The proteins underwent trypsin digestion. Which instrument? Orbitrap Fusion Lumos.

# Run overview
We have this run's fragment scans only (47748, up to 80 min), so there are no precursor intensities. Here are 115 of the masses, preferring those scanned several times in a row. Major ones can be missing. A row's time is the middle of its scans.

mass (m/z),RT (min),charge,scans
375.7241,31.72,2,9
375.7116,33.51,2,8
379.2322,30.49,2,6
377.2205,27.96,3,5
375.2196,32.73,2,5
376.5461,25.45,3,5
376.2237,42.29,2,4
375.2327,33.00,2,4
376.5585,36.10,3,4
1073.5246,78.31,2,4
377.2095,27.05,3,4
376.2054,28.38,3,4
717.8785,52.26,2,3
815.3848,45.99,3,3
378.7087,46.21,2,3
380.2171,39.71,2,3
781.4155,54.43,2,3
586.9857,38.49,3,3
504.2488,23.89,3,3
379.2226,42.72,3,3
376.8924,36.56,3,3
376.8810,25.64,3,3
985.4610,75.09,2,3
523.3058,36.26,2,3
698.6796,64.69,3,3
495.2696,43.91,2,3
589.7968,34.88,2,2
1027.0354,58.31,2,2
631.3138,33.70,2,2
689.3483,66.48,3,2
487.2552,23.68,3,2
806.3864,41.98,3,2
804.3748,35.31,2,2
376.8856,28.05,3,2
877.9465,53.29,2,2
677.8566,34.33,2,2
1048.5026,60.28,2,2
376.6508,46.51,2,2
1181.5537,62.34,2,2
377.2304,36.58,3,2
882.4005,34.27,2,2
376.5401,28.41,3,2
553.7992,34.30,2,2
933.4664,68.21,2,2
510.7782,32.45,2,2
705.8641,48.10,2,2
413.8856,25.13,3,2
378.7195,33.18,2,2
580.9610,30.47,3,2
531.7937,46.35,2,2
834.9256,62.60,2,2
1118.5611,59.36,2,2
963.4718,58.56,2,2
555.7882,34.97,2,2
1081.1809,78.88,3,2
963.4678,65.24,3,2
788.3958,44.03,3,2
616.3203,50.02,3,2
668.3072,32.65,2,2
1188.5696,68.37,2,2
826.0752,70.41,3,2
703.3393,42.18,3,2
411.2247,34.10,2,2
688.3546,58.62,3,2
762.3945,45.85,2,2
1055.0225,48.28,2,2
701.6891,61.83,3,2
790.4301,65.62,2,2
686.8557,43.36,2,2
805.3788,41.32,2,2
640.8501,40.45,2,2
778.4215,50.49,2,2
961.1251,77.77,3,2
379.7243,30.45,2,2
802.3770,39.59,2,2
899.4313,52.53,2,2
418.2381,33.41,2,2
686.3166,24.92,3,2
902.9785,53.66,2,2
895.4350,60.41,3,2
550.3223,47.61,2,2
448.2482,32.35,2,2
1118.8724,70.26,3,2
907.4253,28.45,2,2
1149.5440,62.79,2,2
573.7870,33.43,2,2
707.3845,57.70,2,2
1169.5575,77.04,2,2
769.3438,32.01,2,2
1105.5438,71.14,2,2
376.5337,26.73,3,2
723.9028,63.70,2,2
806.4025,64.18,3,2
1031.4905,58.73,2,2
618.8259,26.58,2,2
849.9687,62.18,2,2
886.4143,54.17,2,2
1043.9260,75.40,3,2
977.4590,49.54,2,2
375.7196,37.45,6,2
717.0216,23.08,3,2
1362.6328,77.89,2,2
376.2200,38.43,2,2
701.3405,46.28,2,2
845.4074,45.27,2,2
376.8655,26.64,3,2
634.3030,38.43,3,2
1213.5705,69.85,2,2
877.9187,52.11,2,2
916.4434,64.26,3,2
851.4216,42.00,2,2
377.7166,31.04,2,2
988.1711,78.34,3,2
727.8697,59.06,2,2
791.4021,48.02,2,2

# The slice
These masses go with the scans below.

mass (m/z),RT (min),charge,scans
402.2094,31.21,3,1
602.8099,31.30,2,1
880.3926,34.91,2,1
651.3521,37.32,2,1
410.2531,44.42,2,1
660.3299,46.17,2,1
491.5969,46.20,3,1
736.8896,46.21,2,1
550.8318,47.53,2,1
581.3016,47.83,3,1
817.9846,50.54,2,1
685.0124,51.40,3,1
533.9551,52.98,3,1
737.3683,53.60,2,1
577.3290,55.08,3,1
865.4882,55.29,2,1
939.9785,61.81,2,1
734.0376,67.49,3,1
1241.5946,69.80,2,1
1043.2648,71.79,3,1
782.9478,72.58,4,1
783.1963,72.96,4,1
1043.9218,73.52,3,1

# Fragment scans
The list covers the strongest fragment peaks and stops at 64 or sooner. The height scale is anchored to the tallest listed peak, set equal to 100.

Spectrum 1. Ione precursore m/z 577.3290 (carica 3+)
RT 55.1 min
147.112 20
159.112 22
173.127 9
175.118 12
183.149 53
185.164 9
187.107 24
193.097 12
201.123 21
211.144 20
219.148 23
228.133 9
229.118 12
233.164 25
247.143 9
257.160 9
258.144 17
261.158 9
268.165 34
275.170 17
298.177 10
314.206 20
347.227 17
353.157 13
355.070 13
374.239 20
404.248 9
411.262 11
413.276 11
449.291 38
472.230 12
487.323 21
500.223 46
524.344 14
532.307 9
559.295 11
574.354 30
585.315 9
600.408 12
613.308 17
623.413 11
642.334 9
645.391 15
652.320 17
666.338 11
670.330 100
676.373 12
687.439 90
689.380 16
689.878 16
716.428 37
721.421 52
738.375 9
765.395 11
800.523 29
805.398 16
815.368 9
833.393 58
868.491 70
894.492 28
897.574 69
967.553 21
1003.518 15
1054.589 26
Rank 1: HSQFIGYPLSLLVQK
Estimated probability: 99%
Assigned peaks: 147.112 y1, 275.170 y2, 374.239 y3, 487.323 y4, 600.408 y5, 687.439 y6, 800.523 y7, 897.574 y8, 449.291 y8++, 353.157 b3, 500.223 b4, 613.308 b5, 670.330 b6, 833.393 b7, 257.160 y2-H2O, 258.144 y2-NH3, 652.320 b6-H2O, 472.230 a4, 585.315 a5, 642.334 a6, 805.398 a7, 173.127 LS-CO internal, 183.149 PL-CO internal, 201.123 LS internal, 211.144 PL internal, 228.133 VQ internal, 233.164 FI-CO internal, 261.158 FI internal, 298.177 PLS internal, 314.206 LSL internal, 411.262 PLSL internal, 413.276 SLLV internal, 524.344 PLSLL internal, 623.413 PLSLLV internal

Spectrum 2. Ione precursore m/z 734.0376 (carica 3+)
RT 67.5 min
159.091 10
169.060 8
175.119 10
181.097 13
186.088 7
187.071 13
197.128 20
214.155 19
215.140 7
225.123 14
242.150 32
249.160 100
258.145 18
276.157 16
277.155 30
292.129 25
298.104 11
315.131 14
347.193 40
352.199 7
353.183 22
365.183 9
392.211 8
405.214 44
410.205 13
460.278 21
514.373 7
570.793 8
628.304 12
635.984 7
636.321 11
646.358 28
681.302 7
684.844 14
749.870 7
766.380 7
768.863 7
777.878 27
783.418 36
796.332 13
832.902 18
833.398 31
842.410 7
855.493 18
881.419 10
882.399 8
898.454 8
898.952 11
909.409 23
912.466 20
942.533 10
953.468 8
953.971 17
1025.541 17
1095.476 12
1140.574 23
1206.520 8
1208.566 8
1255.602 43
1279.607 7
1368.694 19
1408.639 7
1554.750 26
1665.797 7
Rank 1: LYQLQGEIDDLEHWIAQ[+0.9840]K
Estimated probability: 99%
Assigned peaks: 276.157 y2, 347.193 y3, 460.278 y4, 783.418 y6, 392.211 y6++, 912.466 y7, 1025.541 y8, 1140.574 y9, 570.793 y9++, 1255.602 y10, 628.304 y10++, 1368.694 y11, 684.844 y11++, 898.454 y15++, 277.155 b2, 405.214 b3, 646.358 b5, 1554.750 b13, 777.878 b13++, 258.145 y2-H2O, 1665.797 y14-NH3, 832.902 y14-H2O++, 833.398 y14-NH3++, 953.468 y16-H2O++, 953.971 b16-H2O++, 249.160 a2, 169.060 GE-H2O internal, 186.088 QG internal, 187.071 GE internal, 214.155 QL-CO internal, 242.150 QL internal, 292.129 YQ internal, 315.131 QGE internal, 159.091 imm W, 898.952 y15++ 13C

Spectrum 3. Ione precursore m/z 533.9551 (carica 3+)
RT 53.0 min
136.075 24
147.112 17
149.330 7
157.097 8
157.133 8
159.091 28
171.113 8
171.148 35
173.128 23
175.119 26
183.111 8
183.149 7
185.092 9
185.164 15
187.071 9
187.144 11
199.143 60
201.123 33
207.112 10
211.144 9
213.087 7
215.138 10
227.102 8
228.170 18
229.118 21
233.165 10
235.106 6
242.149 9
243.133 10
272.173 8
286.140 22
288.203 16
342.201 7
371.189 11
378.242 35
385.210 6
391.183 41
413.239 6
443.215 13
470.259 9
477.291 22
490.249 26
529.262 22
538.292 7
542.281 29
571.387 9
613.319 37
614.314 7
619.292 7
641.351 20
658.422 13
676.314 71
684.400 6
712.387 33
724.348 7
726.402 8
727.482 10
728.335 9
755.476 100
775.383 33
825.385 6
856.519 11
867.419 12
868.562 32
Rank 1: VEIEAVAIVGEVKDE
Estimated probability: 99%
Assigned peaks: 391.183 y3, 490.249 y4, 619.292 y5, 676.314 y6, 775.383 y7, 229.118 b2, 342.201 b3, 542.281 b5, 641.351 b6, 712.387 b7, 201.123 a2, 242.149 AVA internal, 286.140 VGE internal, 371.189 EAVA internal, 385.210 VGEV internal, 413.239 IEAV internal, 443.215 EIEA internal

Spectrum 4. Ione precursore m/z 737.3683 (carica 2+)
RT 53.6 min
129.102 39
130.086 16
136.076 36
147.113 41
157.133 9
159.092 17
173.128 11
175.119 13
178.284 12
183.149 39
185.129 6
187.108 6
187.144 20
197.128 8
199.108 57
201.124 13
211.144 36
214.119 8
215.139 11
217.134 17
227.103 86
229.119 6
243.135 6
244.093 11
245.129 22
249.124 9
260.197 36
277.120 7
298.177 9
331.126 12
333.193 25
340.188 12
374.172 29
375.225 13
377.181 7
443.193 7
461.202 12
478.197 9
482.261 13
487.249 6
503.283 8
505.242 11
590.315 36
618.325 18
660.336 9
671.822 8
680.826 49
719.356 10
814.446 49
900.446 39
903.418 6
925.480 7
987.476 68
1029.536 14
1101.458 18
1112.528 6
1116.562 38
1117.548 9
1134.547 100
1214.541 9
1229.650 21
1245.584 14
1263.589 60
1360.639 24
Rank 1: IPEFSYFTQDVK
Estimated probability: 98%
Assigned peaks: 147.113 y1, 590.315 y5, 900.446 y7, 987.476 y8, 1134.547 y9, 1263.589 y10, 1360.639 y11, 680.826 y11++, 211.144 b2, 340.188 b3, 129.102 y1-H2O, 130.086 y1-NH3, 1245.584 y10-H2O, 671.822 y11-H2O++, 183.149 a2, 199.108 PE-CO internal, 227.103 PE internal, 244.093 QD internal, 249.124 FT internal, 277.120 EF internal, 374.172 PEF internal, 377.181 FTQ internal, 461.202 PEFS internal, 136.076 imm Y

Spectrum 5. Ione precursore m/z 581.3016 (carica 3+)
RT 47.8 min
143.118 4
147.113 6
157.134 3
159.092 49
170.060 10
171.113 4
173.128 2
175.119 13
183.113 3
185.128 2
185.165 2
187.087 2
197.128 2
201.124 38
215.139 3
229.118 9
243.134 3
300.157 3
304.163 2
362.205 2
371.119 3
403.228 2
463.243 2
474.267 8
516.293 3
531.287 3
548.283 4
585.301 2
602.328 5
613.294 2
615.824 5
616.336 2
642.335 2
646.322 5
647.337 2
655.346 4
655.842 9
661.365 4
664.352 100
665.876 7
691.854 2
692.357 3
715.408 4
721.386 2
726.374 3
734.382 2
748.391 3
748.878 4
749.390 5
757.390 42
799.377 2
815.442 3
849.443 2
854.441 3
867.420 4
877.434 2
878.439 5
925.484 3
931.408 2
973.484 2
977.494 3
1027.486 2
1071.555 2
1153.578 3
Rank 1: no confident match

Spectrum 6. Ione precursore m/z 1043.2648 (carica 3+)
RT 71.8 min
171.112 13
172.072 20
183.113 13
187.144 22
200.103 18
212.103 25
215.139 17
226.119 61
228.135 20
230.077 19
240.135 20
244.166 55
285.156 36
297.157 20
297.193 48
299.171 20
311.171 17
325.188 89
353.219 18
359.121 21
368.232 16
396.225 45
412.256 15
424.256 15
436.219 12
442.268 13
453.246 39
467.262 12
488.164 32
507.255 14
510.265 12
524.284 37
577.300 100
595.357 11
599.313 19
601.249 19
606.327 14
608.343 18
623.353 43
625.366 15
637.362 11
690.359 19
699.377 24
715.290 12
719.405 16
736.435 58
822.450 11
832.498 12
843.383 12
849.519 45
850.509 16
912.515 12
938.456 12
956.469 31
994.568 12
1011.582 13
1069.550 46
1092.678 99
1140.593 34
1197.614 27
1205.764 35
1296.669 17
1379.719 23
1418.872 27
Rank 1: NDEELNKLLAGVTIAQGGVLPNIQAVLLPK
Estimated probability: 99%
Assigned peaks: 244.166 y2, 1092.678 y10, 1205.764 y11, 1418.872 y14, 230.077 b2, 359.121 b3, 488.164 b4, 601.249 b5, 715.290 b6, 843.383 b7, 956.469 b8, 1069.550 b9, 1140.593 b10, 1197.614 b11, 599.313 b11++, 1296.669 b12, 699.377 b13++, 938.456 b8-H2O, 1379.719 b13-H2O, 690.359 b13-H2O++, 228.135 AGV internal, 299.171 QAV internal, 325.188 LPN internal, 412.256 IQAV internal, 424.256 VLPN internal, 453.246 PNIQ internal, 524.284 PNIQA internal, 623.353 PNIQAV internal

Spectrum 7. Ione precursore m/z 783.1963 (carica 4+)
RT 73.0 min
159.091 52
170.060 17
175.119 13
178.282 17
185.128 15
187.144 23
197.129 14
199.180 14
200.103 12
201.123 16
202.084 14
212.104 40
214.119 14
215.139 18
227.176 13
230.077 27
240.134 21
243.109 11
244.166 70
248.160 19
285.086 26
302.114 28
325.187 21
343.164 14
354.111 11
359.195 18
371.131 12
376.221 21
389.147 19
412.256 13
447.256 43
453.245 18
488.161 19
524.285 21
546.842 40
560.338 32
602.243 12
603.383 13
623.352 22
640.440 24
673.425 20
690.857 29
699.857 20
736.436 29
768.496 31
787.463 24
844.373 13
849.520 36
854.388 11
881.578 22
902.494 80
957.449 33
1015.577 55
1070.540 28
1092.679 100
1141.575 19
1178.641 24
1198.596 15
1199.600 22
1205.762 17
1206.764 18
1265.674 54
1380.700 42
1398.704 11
Rank 1: NDEELN[+0.9840]KLLAGVTIAQGGVLPNIQAVLLPK isolated at M+1
Estimated probability: 90%
Assigned peaks: 244.166 y2, 640.440 y6, 768.496 y7, 881.578 y8, 1092.679 y10, 546.842 y10++, 1205.762 y11, 603.383 y11++, 230.077 b2, 488.161 b4, 844.373 b7, 957.449 b8, 1070.540 b9, 1141.575 b10, 1198.596 b11, 1398.704 b13, 699.857 b13++, 1380.700 b13-H2O, 690.857 b13-H2O++, 202.084 a2, 214.119 GGV internal, 243.109 QGG internal, 325.187 LPN internal, 412.256 IQAV internal, 453.245 PNIQ internal, 524.285 PNIQA internal, 623.352 PNIQAV internal, 1199.600 b11 13C, 1206.764 y11 13C

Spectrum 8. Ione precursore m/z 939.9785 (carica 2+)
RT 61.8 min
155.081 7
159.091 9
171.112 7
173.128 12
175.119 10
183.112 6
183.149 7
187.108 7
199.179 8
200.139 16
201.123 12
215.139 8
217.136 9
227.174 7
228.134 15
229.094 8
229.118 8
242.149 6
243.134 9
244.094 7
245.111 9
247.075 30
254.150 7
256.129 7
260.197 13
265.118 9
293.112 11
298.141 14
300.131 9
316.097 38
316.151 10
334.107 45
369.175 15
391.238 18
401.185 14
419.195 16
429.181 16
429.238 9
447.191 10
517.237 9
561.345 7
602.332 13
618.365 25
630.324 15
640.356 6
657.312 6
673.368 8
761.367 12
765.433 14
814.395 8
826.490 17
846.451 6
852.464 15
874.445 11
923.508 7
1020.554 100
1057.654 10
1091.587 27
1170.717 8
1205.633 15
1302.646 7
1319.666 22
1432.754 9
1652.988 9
Rank 1: M[+15.9949]DALLNNAPASFGGIMLK
Estimated probability: 99%
Assigned peaks: 260.197 y2, 391.238 y3, 561.345 y5, 618.365 y6, 765.433 y7, 852.464 y8, 923.508 y9, 1020.554 y10, 1091.587 y11, 1205.633 y12, 1319.666 y13, 1432.754 y14, 334.107 b3, 447.191 b4, 1302.646 y13-NH3, 316.097 b3-H2O, 429.181 b4-H2O, 419.195 a4, 171.112 GI internal, 199.179 LL-CO internal, 200.139 LN-CO internal, 227.174 LL internal, 228.134 LN internal, 229.094 NN internal, 256.129 PAS internal, 300.131 NNA internal, 517.237 PASFGG internal

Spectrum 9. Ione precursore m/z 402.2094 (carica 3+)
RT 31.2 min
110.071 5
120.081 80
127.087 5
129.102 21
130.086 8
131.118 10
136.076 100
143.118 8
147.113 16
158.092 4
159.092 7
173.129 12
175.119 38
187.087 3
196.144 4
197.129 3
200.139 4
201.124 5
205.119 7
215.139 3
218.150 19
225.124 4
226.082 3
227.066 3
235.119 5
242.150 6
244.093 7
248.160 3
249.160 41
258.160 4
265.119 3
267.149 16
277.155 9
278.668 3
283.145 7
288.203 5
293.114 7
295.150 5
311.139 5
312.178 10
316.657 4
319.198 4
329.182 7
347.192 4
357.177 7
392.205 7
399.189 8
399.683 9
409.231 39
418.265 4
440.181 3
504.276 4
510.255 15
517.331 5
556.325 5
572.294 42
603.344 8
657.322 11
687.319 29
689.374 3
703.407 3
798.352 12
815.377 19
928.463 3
Rank 1: LYLQDYPHR
Estimated probability: 99%
Assigned peaks: 175.119 y1, 312.178 y2, 409.231 y3, 205.119 y3++, 572.294 y4, 687.319 y5, 815.377 y6, 928.463 y7, 277.155 b2, 158.092 y1-NH3, 295.150 y2-NH3, 392.205 y3-NH3, 798.352 y6-NH3, 399.189 y6-H2O++, 399.683 y6-NH3++, 249.160 a2, 235.119 PH internal, 242.150 LQ internal, 244.093 QD internal, 357.177 LQD internal, 110.071 imm H, 136.076 imm Y

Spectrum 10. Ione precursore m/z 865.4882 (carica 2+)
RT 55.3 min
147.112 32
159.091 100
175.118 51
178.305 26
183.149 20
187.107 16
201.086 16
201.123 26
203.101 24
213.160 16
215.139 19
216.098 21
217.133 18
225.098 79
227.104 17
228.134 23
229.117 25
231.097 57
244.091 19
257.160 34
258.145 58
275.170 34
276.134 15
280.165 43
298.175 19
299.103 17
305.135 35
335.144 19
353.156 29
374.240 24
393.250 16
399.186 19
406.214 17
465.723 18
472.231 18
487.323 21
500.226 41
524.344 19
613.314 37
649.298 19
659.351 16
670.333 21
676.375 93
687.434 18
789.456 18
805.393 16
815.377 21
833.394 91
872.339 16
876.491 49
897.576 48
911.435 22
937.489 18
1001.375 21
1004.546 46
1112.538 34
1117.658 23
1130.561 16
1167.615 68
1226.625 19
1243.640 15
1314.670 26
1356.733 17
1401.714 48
Same neutral mass as scan 1, at another charge and at about the same time. Shared peaks include scan 1's b6, b7, y1, y2, y3, y4, y6 and y8.
Rank 1: HSQFIGYPLSLLVQK
Estimated probability: 99%
Assigned peaks: 147.112 y1, 275.170 y2, 374.240 y3, 487.323 y4, 687.434 y6, 897.576 y8, 1117.658 y10, 225.098 b2, 353.156 b3, 500.226 b4, 613.314 b5, 670.333 b6, 833.394 b7, 465.723 b8++, 1130.561 b10, 1243.640 b11, 1356.733 b12, 257.160 y2-H2O, 258.145 y2-NH3, 335.144 b3-H2O, 815.377 b7-H2O, 1112.538 b10-H2O, 1226.625 b11-NH3, 472.231 a4, 805.393 a7, 280.165 PLS-H2O internal, 298.175 PLS internal, 524.344 PLSLL internal

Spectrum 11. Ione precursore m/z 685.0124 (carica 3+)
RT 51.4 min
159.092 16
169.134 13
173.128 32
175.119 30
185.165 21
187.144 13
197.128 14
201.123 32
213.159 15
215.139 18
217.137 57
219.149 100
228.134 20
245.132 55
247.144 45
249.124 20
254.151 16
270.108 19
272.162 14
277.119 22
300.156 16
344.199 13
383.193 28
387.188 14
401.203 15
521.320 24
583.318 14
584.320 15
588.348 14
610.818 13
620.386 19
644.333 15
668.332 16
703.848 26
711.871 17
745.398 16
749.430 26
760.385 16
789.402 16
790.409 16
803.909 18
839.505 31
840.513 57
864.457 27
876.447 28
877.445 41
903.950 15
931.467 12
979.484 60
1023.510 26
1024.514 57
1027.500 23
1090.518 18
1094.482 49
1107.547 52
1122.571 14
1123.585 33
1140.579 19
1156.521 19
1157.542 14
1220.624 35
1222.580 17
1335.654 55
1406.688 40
Rank 1: VFEASLADLQN[+0.9840]DEVAFRK
Estimated probability: 99%
Assigned peaks: 521.320 y4, 620.386 y5, 749.430 y6, 864.457 y7, 979.484 y8, 1107.547 y9, 1220.624 y10, 610.818 y10++, 1335.654 y11, 668.332 y11++, 1406.688 y12, 703.848 y12++, 760.385 y13++, 803.909 y14++, 903.950 y16++, 247.144 b2, 1090.518 y9-NH3, 219.149 a2, 254.151 ASL-H2O internal, 272.162 ASL internal, 300.156 LAD internal, 387.188 SLAD internal, 401.203 EASL internal

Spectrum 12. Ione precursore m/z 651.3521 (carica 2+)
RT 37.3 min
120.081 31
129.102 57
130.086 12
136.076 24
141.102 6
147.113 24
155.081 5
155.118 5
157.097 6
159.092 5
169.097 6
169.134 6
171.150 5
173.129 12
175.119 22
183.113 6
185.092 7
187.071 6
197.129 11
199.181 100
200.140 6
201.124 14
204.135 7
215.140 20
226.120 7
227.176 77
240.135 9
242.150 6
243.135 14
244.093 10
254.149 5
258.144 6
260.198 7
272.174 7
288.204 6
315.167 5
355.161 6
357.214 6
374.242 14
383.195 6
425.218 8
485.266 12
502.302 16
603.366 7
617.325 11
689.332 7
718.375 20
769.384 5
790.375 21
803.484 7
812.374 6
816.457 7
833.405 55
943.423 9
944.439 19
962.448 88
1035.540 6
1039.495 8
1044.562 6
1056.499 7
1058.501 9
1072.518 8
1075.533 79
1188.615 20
Rank 1: no peptide assigned

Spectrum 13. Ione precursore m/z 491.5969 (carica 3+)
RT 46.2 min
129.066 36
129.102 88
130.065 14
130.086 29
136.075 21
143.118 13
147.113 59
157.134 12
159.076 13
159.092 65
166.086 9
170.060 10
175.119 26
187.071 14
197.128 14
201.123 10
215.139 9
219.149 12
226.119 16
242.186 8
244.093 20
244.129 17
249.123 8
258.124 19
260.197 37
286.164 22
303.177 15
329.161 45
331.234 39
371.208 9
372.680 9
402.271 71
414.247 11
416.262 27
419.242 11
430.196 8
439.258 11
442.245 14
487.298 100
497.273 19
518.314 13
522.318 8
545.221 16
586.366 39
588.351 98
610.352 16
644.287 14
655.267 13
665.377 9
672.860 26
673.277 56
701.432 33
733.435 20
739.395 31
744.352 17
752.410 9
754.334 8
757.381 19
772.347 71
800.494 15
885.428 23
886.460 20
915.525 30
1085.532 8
Rank 1: EANEQISLWAALK
Estimated probability: 99%
Assigned peaks: 147.113 y1, 260.197 y2, 331.234 y3, 402.271 y4, 588.351 y5, 701.432 y6, 772.347 b7, 885.428 b8, 129.102 y1-H2O, 130.086 y1-NH3, 242.186 y2-H2O, 286.164 y5-NH3++, 754.334 b7-H2O, 744.352 a7, 329.161 WAA internal, 371.208 LWA internal, 442.245 LWAA internal, 159.092 imm W

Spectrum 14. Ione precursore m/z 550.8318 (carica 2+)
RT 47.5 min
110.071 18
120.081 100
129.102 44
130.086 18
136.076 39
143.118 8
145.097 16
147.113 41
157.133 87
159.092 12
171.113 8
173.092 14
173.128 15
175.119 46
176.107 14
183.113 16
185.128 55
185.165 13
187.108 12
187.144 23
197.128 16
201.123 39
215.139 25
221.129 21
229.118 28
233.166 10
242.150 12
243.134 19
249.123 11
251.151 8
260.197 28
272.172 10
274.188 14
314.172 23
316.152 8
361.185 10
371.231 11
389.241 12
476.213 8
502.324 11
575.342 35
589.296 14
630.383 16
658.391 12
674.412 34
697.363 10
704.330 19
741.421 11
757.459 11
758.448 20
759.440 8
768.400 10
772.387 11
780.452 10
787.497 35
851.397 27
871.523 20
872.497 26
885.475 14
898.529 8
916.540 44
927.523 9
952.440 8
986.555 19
Rank 1: ALELVSVEIK
Estimated probability: 99%
Assigned peaks: 147.113 y1, 260.197 y2, 389.241 y3, 575.342 y5, 674.412 y6, 787.497 y7, 916.540 y8, 185.128 b2, 314.172 b3, 129.102 y1-H2O, 130.086 y1-NH3, 371.231 y3-H2O, 898.529 y8-H2O, 157.133 a2, 316.152 SVE internal

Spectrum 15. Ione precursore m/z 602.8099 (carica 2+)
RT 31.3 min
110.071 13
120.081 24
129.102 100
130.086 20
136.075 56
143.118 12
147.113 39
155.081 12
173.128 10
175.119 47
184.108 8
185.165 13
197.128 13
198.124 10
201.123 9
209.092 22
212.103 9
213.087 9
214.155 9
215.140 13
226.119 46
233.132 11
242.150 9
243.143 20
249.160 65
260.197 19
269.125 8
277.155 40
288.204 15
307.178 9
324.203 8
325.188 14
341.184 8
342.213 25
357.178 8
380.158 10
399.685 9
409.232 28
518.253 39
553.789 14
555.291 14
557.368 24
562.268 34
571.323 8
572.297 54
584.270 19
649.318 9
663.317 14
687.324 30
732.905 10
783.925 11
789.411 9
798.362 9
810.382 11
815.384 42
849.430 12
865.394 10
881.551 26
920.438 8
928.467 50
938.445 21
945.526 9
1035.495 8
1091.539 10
The same neutral mass as scan 9, at another charge and at about the same time. The peaks in common include that scan's b2, y1, y3, y4, y5, y6 and y7.
Rank 1: LYLQDYPHR
Estimated probability: 99%
Assigned peaks: 175.119 y1, 409.232 y3, 572.297 y4, 687.324 y5, 815.384 y6, 928.467 y7, 1091.539 y8, 277.155 b2, 798.362 y6-NH3, 399.685 y6-NH3++, 249.160 a2, 357.178 LQD internal, 110.071 imm H, 136.075 imm Y

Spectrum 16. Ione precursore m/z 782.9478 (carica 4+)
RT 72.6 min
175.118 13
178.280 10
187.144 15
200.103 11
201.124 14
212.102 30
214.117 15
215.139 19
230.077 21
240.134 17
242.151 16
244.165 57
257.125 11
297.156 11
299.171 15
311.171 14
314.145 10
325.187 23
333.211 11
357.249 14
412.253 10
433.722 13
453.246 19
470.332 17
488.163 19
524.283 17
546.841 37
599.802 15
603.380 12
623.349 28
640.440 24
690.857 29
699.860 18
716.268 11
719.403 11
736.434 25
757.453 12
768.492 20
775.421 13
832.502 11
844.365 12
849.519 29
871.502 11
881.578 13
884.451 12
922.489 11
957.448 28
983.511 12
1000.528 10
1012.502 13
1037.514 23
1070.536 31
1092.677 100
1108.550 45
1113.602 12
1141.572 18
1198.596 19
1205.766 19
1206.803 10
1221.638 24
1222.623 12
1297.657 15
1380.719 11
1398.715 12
Compared with scan 6, this peptide measures about 0.99 Da heavier. The peaks in common include scan 6's b2, b4, y2, y10 and y11. Shifted by that mass: that scan's b6 to 716.268, b7 to 844.365, b8 to 957.448, b9 to 1070.536, b10 to 1141.572.
Rank 1: NDEELN[+0.9840]KLLAGVTIAQGGVLPNIQAVLLPK
Estimated probability: 95%
Assigned peaks: 244.165 y2, 357.249 y3, 470.332 y4, 640.440 y6, 768.492 y7, 881.578 y8, 1092.677 y10, 546.841 y10++, 1205.766 y11, 603.380 y11++, 230.077 b2, 488.163 b4, 716.268 b6, 844.365 b7, 957.448 b8, 1070.536 b9, 1141.572 b10, 1198.596 b11, 599.802 b11++, 1297.657 b12, 1398.715 b13, 699.860 b13++, 884.451 b17++, 1380.719 b13-H2O, 690.857 b13-H2O++, 187.144 TI-CO internal, 200.103 AQ internal, 201.124 VT internal, 212.102 PN internal, 214.117 GGV internal, 215.139 TI internal, 242.151 IQ internal, 257.125 AQG internal, 299.171 QAV internal, 314.145 AQGG internal, 325.187 LPN internal, 412.253 IQAV internal, 453.246 PNIQ internal, 524.283 PNIQA internal, 623.349 PNIQAV internal

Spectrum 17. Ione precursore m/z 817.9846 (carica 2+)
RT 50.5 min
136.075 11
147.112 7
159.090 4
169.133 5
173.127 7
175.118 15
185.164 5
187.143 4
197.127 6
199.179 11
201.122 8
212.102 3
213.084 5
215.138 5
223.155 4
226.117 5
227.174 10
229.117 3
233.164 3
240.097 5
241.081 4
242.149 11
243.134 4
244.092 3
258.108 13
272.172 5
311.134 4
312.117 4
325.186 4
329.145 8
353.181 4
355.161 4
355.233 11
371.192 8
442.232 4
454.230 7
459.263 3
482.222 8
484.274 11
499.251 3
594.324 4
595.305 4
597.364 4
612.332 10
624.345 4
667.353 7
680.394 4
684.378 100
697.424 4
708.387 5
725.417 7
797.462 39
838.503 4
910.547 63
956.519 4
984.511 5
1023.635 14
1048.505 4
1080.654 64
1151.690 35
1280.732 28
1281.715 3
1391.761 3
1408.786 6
Rank 1: LLQEAGILIPQGGVAR
Estimated probability: 99%
Assigned peaks: 175.118 y1, 459.263 y5, 684.378 y7, 797.462 y8, 910.547 y9, 1023.635 y10, 1080.654 y11, 1151.690 y12, 1280.732 y13, 1408.786 y14, 227.174 b2, 355.233 b3, 484.274 b4, 612.332 b6, 725.417 b7, 838.503 b8, 667.353 y7-NH3, 1391.761 y14-NH3, 594.324 b6-H2O, 595.305 b6-NH3, 708.387 b7-NH3, 199.179 a2, 697.424 a7, 226.117 PQ internal, 240.097 QE-H2O internal, 242.149 LQ internal, 258.108 QE internal, 311.134 QEA-H2O internal, 329.145 QEA internal, 353.181 LQE-H2O internal, 371.192 LQE internal, 442.232 LQEA internal

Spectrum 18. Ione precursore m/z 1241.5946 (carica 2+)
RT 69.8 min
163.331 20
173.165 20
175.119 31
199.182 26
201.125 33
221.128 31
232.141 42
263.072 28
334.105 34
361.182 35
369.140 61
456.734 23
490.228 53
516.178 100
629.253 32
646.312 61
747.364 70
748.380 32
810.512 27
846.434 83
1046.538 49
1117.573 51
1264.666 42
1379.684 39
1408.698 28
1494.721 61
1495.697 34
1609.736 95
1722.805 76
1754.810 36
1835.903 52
Rank 1: QAADM[+15.9949]ILLDDN[+0.9840]FASIVTGVEEGR isolated at M+1
Estimated probability: 60%
Lower-ranked matches: Q[+0.9840]AADM[+15.9949]ILLDDN[+0.9840]FASIVTGVEEGR, probability 30%
The extra dalton could be deamidation or an isotope peak.
Assigned peaks, assuming the first: 175.119 y1, 232.141 y2, 361.182 y3, 490.228 y4, 646.312 y6, 747.364 y7, 846.434 y8, 1046.538 y10, 1117.573 y11, 1264.666 y12, 1379.684 y13, 1494.721 y14, 1609.736 y15, 1722.805 y16, 1835.903 b17, 369.140 b4-NH3, 516.178 b5-NH3, 629.253 b6-NH3, 201.125 SI internal, 263.072 DM[+15.9949] internal, 334.105 ADM[+15.9949] internal

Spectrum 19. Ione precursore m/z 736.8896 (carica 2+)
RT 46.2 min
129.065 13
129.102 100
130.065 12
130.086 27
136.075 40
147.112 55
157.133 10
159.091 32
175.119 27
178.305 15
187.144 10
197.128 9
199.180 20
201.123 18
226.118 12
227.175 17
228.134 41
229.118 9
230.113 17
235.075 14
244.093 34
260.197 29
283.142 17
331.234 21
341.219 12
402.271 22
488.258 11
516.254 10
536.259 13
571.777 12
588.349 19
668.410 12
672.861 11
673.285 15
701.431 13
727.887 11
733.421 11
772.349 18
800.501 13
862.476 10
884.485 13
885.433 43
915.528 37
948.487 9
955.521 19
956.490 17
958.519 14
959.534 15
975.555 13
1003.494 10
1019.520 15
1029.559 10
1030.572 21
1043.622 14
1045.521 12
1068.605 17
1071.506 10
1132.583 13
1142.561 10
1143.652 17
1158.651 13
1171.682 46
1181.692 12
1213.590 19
Same neutral mass as scan 13, in a different charge state and at about the same time. Shared peaks include scan 13's b7, b8, y1, y2, y3, y4, y5 and y6.
Rank 1: EANEQISLWAALK
Estimated probability: 60%
Assigned peaks: 147.112 y1, 260.197 y2, 331.234 y3, 402.271 y4, 588.349 y5, 701.431 y6, 1158.651 y10, 772.349 b7, 885.433 b8, 1071.506 b9, 1142.561 b10, 1213.590 b11, 129.102 y1-H2O, 130.086 y1-NH3, 727.887 precursor-H2O++, 159.091 imm W

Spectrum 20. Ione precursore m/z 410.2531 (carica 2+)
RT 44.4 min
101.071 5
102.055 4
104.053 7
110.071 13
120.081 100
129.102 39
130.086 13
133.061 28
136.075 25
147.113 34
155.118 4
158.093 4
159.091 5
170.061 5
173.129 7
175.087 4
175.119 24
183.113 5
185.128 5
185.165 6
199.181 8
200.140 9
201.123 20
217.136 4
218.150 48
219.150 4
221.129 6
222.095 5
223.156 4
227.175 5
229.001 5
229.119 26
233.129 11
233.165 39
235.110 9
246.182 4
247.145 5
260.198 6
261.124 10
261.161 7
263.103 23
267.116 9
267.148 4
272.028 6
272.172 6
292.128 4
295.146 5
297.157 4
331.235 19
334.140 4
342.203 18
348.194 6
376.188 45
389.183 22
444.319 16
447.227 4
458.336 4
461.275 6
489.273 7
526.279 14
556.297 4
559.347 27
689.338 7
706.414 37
Rank 1: LFDLIAK
Estimated probability: 90%
Assigned peaks: 147.113 y1, 218.150 y2, 331.235 y3, 444.319 y4, 559.347 y5, 706.414 y6, 261.161 b2, 376.188 b3, 489.273 b4, 129.102 y1-H2O, 130.086 y1-NH3, 200.140 y2-H2O, 201.123 y2-NH3, 233.165 a2, 348.194 a3, 461.275 a4, 185.128 IA internal, 199.181 LI-CO internal, 227.175 LI internal, 229.119 DL internal, 235.110 FD-CO internal, 263.103 FD internal, 342.203 DLI internal, 120.081 imm F

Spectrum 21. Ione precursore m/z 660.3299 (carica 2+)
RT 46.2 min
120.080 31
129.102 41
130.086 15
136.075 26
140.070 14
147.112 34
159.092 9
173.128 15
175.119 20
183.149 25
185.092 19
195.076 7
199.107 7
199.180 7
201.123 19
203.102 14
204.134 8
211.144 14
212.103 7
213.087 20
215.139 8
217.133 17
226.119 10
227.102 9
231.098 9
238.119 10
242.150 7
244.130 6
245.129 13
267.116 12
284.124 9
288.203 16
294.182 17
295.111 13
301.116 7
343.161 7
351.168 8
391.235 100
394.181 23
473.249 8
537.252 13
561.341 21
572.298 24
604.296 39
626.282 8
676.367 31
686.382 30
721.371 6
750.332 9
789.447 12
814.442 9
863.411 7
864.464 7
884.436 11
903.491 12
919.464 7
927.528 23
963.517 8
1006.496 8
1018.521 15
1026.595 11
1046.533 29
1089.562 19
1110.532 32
Rank 1: ETADNLDGLPFK
Estimated probability: 99%
Assigned peaks: 147.112 y1, 294.182 y2, 391.235 y3, 561.341 y5, 676.367 y6, 789.447 y7, 903.491 y8, 1018.521 y9, 1089.562 y10, 231.098 b2, 129.102 y1-H2O, 130.086 y1-NH3, 213.087 b2-H2O, 284.124 b3-H2O, 626.282 b6-H2O, 203.102 a2, 301.116 ADN internal, 343.161 DNL internal, 120.080 imm F

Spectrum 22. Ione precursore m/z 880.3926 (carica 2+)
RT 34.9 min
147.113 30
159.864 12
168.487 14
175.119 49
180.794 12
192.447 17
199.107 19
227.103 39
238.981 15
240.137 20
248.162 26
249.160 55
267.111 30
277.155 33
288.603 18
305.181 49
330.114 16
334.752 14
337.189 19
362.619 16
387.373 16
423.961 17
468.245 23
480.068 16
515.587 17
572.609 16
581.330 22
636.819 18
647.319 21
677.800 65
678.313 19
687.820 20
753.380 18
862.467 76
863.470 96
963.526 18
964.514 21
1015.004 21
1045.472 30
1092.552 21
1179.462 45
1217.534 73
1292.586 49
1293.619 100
Rank 1: YLEHGDYEGN[+0.9840]LYGTK
Estimated probability: 99%
Assigned peaks: 147.113 y1, 248.162 y2, 305.181 y3, 468.245 y4, 581.330 y5, 753.380 y7, 1217.534 y11, 677.800 y12++, 277.155 b2, 1179.462 b10, 249.160 a2

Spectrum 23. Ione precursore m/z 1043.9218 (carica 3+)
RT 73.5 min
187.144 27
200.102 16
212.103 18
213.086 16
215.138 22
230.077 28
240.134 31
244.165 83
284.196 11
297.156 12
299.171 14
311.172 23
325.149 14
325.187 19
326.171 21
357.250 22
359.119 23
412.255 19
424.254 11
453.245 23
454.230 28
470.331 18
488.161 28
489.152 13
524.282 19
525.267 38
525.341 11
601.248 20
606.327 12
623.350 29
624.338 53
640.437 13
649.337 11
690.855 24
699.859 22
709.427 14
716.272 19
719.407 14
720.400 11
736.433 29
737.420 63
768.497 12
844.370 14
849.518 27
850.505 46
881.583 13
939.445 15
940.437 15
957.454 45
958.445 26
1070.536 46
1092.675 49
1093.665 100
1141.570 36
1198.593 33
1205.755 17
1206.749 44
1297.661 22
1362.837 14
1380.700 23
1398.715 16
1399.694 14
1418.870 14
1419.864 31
Compared with scan 16, this peptide measures about 0.98 Da heavier. Shared peaks include scan 16's b13, b13++, y2, y3, y4, y6, y7 and y8. Moved by the same mass: that scan's y10 to 1093.665, y11 to 1206.749.
Rank 1: NDEELN[+0.9840]KLLAGVTIAQGGVLPN[+0.9840]IQAVLLPK
Estimated probability: 98%
Assigned peaks: 244.165 y2, 357.250 y3, 470.331 y4, 640.437 y6, 768.497 y7, 881.583 y8, 1093.665 y10, 1206.749 y11, 1362.837 y13, 1419.864 y14, 230.077 b2, 359.119 b3, 488.161 b4, 601.248 b5, 716.272 b6, 844.370 b7, 957.454 b8, 1070.536 b9, 1141.570 b10, 1198.593 b11, 1297.661 b12, 649.337 b12++, 1398.715 b13, 699.859 b13++, 939.445 b8-H2O, 940.437 b8-NH3, 1380.700 b13-H2O, 690.855 b13-H2O++, 187.144 TI-CO internal, 200.102 AQ internal, 213.086 PN[+0.9840] internal, 215.138 TI internal, 284.196 AVL internal, 299.171 QAV internal, 326.171 LPN[+0.9840] internal, 412.255 IQAV internal, 454.230 PN[+0.9840]IQ internal, 525.267 PN[+0.9840]IQA internal, 624.338 PN[+0.9840]IQAV internal

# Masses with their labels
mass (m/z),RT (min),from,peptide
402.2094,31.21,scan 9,LYLQDYPHR
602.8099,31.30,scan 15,LYLQDYPHR
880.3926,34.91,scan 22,YLEHGDYEGN[+0.9840]LYGTK
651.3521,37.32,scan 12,unlabelled
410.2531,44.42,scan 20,LFDLIAK
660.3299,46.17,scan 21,ETADNLDGLPFK
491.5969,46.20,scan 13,EANEQISLWAALK
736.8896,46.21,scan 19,EANEQISLWAALK (uncertain)
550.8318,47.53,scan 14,ALELVSVEIK
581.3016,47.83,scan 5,unlabelled
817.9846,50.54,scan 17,LLQEAGILIPQGGVAR
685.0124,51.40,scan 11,VFEASLADLQN[+0.9840]DEVAFRK
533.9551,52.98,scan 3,VEIEAVAIVGEVKDE
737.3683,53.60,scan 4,IPEFSYFTQDVK
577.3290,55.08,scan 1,HSQFIGYPLSLLVQK
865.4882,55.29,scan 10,HSQFIGYPLSLLVQK
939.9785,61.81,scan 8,M[+15.9949]DALLNNAPASFGGIMLK
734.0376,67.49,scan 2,LYQLQGEIDDLEHWIAQ[+0.9840]K
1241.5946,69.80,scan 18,QAADM[+15.9949]ILLDDN[+0.9840]FASIVTGVEEGR isolated at M+1 (uncertain)
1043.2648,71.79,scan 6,NDEELNKLLAGVTIAQGGVLPNIQAVLLPK
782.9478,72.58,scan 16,NDEELN[+0.9840]KLLAGVTIAQGGVLPNIQAVLLPK
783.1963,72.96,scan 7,NDEELN[+0.9840]KLLAGVTIAQGGVLPNIQAVLLPK isolated at M+1
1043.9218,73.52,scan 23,NDEELN[+0.9840]KLLAGVTIAQGGVLPN[+0.9840]IQAVLLPK